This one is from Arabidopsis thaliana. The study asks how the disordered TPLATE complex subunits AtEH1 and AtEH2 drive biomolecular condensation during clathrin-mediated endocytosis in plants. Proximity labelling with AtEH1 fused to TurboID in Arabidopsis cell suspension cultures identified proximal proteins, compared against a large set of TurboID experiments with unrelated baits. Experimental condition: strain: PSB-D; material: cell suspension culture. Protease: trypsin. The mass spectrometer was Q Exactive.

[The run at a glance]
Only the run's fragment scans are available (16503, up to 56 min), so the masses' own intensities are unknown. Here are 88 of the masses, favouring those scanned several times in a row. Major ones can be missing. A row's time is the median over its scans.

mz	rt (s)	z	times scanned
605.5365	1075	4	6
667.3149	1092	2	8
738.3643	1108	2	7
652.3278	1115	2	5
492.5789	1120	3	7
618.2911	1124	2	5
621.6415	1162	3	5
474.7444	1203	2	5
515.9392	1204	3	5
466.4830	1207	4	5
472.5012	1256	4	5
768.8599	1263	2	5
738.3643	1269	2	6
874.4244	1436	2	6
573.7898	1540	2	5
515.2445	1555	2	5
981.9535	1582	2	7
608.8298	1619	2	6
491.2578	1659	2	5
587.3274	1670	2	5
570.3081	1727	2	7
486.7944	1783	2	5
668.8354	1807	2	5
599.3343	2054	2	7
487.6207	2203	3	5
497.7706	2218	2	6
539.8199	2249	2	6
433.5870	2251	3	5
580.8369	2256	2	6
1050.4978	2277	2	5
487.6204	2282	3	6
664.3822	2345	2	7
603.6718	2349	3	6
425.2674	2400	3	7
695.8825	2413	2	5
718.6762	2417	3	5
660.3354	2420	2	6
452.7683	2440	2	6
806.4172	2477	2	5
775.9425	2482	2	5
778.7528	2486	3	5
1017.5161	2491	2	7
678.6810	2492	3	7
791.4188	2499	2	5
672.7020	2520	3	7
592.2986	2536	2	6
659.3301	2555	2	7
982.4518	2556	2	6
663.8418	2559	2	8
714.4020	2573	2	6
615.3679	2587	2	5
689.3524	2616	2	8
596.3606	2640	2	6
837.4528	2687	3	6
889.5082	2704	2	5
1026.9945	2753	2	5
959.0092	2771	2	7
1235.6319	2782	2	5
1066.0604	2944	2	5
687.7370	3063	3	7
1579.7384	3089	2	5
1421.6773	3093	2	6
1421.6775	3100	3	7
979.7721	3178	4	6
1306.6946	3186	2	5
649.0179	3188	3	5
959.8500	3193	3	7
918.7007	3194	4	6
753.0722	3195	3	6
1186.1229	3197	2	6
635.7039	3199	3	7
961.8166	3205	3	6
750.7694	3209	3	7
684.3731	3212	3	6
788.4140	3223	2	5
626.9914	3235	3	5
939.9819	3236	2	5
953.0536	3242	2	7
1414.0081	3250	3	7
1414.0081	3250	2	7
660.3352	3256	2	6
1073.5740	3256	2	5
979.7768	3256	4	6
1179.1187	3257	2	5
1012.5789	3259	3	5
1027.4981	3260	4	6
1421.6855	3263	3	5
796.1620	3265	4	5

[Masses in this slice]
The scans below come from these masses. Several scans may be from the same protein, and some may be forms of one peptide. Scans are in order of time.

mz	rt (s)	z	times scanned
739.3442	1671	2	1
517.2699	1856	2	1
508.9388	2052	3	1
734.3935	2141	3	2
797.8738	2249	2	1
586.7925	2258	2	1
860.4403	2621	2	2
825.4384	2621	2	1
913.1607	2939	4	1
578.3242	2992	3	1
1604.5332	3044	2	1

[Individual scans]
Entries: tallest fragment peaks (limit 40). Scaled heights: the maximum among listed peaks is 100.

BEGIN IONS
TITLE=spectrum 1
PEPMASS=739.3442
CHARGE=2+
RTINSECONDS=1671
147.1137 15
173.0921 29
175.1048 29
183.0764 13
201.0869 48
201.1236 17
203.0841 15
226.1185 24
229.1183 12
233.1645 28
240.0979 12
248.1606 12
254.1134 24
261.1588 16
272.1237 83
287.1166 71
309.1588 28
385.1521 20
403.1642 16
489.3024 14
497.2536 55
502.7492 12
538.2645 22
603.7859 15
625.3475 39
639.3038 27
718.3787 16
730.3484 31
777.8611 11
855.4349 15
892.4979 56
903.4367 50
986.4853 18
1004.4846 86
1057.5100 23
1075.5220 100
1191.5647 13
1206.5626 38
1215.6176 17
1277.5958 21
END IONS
Marked peaks: 287.1166 = y2 +HM, 497.2536 = y4 +PI, 625.3475 = y5 +K, 903.4367 = y7 +YD, 1004.4846 = y8 +T, 502.7492 = y8^2+, 1075.5220 = y9 +A, 538.2645 = y9^2+, 1206.5626 = y10 +M, 603.7859 = y10^2+, 1277.5958 = y11 +A, 639.3038 = y11^2+, 201.0869 = b2 +EA, 272.1237 = b3 +A, 403.1642 = b4 +M, 1191.5647 = b11, 1057.5100 = y9-18, 183.0764 = b2-18, 254.1134 = b3-18, 385.1521 = b4-18, 173.0921 = a2, 203.0841 = internal AM
Proposed sequence: EAAMATYDKPIHM
Match probability: 0.99

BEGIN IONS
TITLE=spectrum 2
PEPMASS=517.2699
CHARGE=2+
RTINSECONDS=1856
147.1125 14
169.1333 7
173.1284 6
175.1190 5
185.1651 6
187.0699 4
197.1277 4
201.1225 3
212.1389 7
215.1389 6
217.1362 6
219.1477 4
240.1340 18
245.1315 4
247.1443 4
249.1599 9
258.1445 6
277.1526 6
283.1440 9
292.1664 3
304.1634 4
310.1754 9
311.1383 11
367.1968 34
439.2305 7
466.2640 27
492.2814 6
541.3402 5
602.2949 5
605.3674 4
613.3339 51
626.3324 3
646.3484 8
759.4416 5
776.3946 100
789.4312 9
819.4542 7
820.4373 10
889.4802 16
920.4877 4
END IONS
Marked peaks: 175.1190 = y1 +R, 776.3946 = y7, 889.4802 = y8 +I, 258.1445 = b3 +GSI, 240.1340 = b3-18
Proposed sequence: GSISKEDAAR
Match probability: 0.45

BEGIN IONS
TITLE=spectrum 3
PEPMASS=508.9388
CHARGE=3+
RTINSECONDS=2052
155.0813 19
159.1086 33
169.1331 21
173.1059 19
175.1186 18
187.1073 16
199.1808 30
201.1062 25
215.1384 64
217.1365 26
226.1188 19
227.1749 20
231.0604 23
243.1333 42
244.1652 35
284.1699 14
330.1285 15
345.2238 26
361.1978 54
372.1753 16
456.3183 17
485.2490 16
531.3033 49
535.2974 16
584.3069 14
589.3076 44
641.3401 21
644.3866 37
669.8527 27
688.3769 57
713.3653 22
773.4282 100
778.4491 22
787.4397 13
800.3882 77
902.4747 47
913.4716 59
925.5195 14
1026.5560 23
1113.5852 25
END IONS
Marked peaks: 284.1699 = y2 +HK, 485.2490 = y4 +SN, 584.3069 = y5 +V, 800.3882 = y7 +SE, 913.4716 = y8 +L, 1026.5560 = y9 +I, 1113.5852 = y10 +S, 641.3401 = y12^2+ +PA, 669.8527 = y13^2+ +G, 187.1073 = b2 +VS, 226.1188 = b3-18
Proposed sequence: VSGPASILSEVSNHK
Match probability: 0.99
Apparently also in the isolation window: DDVVLDWR (2+, m/z 509.25): 175.1186 = y1, 231.0604 = b2, 330.1285 = b3, 361.1978 = y2, 589.3076 = y4, 688.3769 = y5, 787.4397 = y6, 902.4747 = y7

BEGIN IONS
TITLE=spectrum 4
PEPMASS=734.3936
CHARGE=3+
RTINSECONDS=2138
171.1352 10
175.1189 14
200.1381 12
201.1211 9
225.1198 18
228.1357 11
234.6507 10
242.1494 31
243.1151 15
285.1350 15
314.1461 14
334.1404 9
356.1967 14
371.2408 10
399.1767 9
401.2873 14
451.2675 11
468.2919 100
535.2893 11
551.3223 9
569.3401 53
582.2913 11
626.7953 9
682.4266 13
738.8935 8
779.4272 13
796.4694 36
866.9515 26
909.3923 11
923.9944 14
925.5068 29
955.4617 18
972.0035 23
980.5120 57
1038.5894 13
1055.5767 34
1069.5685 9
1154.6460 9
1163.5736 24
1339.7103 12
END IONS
Marked peaks: 175.1189 = y1 +R, 371.2408 = y3 +PV, 468.2919 = y4 +P, 234.6507 = y4^2+, 569.3401 = y5 +T, 682.4266 = y6 +L, 796.4694 = y7 +N, 925.5068 = y8 +E, 1038.5894 = y9 +L, 1339.7103 = y12 +SDV, 738.8935 = y13^2+ +H, 866.9515 = y16^2+ +AGQ, 980.5120 = y18^2+ +NL, 242.1494 = b2 +LQ, 356.1967 = b3 +N, 1163.5736 = b11, 582.2913 = b11^2+, 551.3223 = y5-18, 779.4272 = y7-17, 972.0035 = y18-17^2+, 225.1198 = b2-17, 451.2675 = b4-18, 200.1381 = internal NL-28, 228.1357 = internal NL
Proposed sequence: LQNLAGQHSDVLENLTPPVR
Match probability: 0.99

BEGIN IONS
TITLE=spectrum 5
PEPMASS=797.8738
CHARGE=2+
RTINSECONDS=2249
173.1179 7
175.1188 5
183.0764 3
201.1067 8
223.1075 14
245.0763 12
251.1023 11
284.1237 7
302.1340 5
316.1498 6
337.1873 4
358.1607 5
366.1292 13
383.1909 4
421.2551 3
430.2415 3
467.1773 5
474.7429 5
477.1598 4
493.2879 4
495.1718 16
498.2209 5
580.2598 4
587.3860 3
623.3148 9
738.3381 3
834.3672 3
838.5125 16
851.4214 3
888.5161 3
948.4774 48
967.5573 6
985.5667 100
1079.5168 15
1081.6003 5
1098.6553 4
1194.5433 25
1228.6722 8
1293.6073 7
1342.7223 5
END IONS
Marked peaks: 175.1188 = y1 +R, 421.2551 = y3 +VF, 623.3148 = y5 +SD, 738.3381 = y6 +D, 851.4214 = y7 +L, 948.4774 = y8 +P, 474.7429 = y8^2+, 1079.5168 = y9 +M, 1194.5433 = y10 +D, 1293.6073 = y11 +V, 302.1340 = b3 +EAT, 183.0764 = b2-18, 284.1237 = b3-18, 383.1909 = b4-18, 498.2209 = b5-18, 316.1498 = internal TVD
Proposed sequence: EATVDMPLDSDVFR
Match probability: 0.99

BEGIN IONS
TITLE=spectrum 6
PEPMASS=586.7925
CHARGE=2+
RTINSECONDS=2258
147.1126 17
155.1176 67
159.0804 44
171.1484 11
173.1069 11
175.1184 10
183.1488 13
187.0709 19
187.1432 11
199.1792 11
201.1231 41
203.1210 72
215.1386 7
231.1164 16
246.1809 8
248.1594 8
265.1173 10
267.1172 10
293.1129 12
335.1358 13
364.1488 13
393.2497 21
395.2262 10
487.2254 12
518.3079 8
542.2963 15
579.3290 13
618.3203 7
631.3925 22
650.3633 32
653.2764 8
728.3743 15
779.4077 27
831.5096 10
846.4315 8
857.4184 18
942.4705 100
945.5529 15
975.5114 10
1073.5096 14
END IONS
Marked peaks: 147.1126 = y1 +K, 246.1809 = y2 +V, 393.2497 = y3 +F, 579.3290 = y4 +W, 650.3633 = y5 +A, 779.4077 = y6 +E, 942.4705 = y7 +Y, 1073.5096 = y8 +M, 231.1164 = b2 +VM, 203.1210 = a2, 265.1173 = internal YE-28, 293.1129 = internal YE, 364.1488 = internal YEA
Proposed sequence: VMYEAWFVK
Match probability: 0.99
Apparently also in the isolation window: ILNTVLFPVR (2+, m/z 586.36): 175.1184 = y1, 518.3079 = y4, 631.3925 = y5, 831.5096 = y7, 945.5529 = y8

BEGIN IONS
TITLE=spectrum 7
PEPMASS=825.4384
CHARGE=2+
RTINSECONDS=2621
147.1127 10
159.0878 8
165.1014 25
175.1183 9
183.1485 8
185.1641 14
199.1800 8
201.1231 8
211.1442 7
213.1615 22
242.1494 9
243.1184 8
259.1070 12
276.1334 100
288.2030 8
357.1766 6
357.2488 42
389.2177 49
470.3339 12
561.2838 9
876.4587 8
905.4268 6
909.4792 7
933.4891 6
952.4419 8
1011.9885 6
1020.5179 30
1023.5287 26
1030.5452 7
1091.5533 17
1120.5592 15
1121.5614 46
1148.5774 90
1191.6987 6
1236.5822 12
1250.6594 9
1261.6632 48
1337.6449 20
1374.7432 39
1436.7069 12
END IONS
Marked peaks: 147.1127 = y1 +K, 357.2488 = y3 +PL, 470.3339 = y4 +L, 933.4891 = y8, 1020.5179 = y9 +S, 1091.5533 = y10 +A, 1148.5774 = y11 +G, 1261.6632 = y12 +L, 1374.7432 = y13 +L, 276.1334 = b2 +FQ, 389.2177 = b3 +L, 259.1070 = b2-17, 183.1485 = internal LP-28, 211.1442 = internal LP, 242.1494 = internal QL
Proposed sequence: FQLLGASNSMMLPLK
Match probability: 0.99

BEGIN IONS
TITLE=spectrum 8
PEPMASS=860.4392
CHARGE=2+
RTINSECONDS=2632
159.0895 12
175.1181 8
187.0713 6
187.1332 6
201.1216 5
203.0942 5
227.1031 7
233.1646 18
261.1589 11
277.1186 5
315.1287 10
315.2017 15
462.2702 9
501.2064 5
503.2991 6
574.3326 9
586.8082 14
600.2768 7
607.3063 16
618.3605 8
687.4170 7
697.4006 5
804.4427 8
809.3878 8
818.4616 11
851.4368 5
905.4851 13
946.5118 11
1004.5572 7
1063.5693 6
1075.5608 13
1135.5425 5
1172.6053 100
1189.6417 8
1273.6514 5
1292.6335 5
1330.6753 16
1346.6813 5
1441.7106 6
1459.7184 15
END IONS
Marked peaks: 175.1181 = y1 +R, 503.2991 = y4 +SLQ, 574.3326 = y5 +A, 687.4170 = y6 +L, 818.4616 = y7 +M, 946.5118 = y8 +Q, 1075.5608 = y9 +E, 1172.6053 = y10 +P, 586.8082 = y10^2+, 1273.6514 = y11 +T, 1330.6753 = y12 +G, 1459.7184 = y13 +E, 261.1589 = b2 +LF, 1441.7106 = y13-18, 233.1646 = a2, 851.4368 = parent-18^2+, 187.0713 = internal EG, 201.1216 = internal SL, 227.1031 = internal PE, 277.1186 = internal FE
Proposed sequence: LFEGTPEQMLASLQR
Match probability: 0.99

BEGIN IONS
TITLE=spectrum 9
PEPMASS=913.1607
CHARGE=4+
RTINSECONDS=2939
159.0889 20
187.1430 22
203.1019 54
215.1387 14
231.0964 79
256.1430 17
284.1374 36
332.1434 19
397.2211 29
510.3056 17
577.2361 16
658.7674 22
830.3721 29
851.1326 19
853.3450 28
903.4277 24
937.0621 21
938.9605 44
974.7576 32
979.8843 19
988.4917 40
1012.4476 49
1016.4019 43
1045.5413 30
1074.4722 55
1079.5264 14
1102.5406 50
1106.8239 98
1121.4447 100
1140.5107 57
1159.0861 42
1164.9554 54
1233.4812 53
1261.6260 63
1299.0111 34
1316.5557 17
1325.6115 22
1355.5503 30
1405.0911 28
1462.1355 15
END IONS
Marked peaks: 853.3450 = y7, 1016.4019 = y8 +Y, 577.2361 = y9^2+ +H, 658.7674 = y10^2+ +Y, 979.8843 = y15^2+, 1121.4447 = y17^2+ +PW, 1164.9554 = y18^2+ +S, 1233.4812 = y19^2+ +H, 1299.0111 = y20^2+ +M, 1355.5503 = y21^2+ +L, 1405.0911 = y22^2+ +V, 937.0621 = y22^3+, 974.7576 = y23^3+ +I, 1012.4476 = y24^3+ +L, 1074.4722 = y25^3+ +W, 1106.8239 = y26^3+ +P, 830.3721 = y26^4+, 1140.5107 = y27^3+ +T, 231.0964 = b2 +TE, 332.1434 = b3 +T, 203.1019 = a2, 256.1430 = internal PW-28, 284.1374 = internal PW, 397.2211 = internal PWL, 510.3056 = internal PWLI, 159.0889 = immonium W
Proposed sequence: TETPWLIVLMHSPWYNSYDYHYMEGETMR
Match probability: 0.99

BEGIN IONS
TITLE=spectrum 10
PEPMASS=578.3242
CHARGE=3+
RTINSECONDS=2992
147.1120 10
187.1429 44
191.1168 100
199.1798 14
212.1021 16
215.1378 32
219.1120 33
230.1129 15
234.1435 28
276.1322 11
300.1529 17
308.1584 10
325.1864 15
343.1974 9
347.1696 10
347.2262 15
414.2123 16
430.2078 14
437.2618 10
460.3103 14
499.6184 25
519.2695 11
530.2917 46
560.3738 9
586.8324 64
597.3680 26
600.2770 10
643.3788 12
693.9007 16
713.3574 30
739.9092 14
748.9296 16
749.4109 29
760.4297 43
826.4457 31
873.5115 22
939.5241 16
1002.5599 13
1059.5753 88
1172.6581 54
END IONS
Marked peaks: 147.1120 = y1 +K, 234.1435 = y2 +S, 347.2262 = y3 +I, 460.3103 = y4 +I, 597.3680 = y5 +H, 760.4297 = y6 +Y, 873.5115 = y7 +I, 437.2618 = y7^2+, 1002.5599 = y8 +E, 1059.5753 = y9 +G, 530.2917 = y9^2+, 1172.6581 = y10 +L, 586.8324 = y10^2+, 643.3788 = y11^2+ +I, 693.9007 = y12^2+ +T, 219.1120 = b2 +AF, 347.1696 = b3 +Q, 748.9296 = y13-18^2+, 749.4109 = y13-17^2+, 430.2078 = b4-18, 191.1168 = a2, 187.1429 = internal TI-28, 212.1021 = internal QT-18, 215.1378 = internal TI, 230.1129 = internal QT, 276.1322 = internal FQ, 300.1529 = internal LGE, 325.1864 = internal QTI-18, 343.1974 = internal QTI, 414.2123 = internal IYH
Proposed sequence: AFQTILGEIYHIISK
Match probability: 0.99

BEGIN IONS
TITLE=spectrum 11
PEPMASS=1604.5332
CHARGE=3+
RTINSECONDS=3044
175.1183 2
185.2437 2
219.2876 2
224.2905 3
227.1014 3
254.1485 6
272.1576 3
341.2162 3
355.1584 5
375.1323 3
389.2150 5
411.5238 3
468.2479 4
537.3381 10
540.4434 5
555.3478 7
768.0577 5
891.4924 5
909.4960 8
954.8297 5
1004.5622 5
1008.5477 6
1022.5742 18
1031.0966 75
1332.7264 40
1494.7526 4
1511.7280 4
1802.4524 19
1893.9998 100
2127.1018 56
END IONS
Marked peaks: no assignments
Proposed sequence: none found

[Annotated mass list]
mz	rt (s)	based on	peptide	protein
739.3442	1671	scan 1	EAAMATYDKPIHM	LPD2
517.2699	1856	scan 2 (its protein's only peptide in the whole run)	GSISKEDAAR (only a guess)	NAD(P)-binding domain-containing protein (A0A5S9WTS3), if the peptide is right (rests on one peptide)
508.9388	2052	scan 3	VSGPASILSEVSNHK	Uridine kinase (A0A7G2DY67)
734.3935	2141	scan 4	LQNLAGQHSDVLENLTPPVR	NAP1;2
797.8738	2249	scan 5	EATVDMPLDSDVFR	PAP10
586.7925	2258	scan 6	VMYEAWFVK	PAP10
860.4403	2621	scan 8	LFEGTPEQMLASLQR	GLX2-4
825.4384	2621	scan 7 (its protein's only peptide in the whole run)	FQLLGASNSMMLPLK	EMF1 (rests on one peptide)
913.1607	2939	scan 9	TETPWLIVLMHSPWYNSYDYHYMEGETMR	PAP10
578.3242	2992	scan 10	AFQTILGEIYHIISK	RABA2C
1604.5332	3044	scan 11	unlabelled	-

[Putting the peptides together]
- Scans 5, 6 and 9: 3 peptides of Purple acid phosphatase 10 (PAP10, Q9SIV9). These scans cover residues 38-51 and 308-345 of its 468 residues.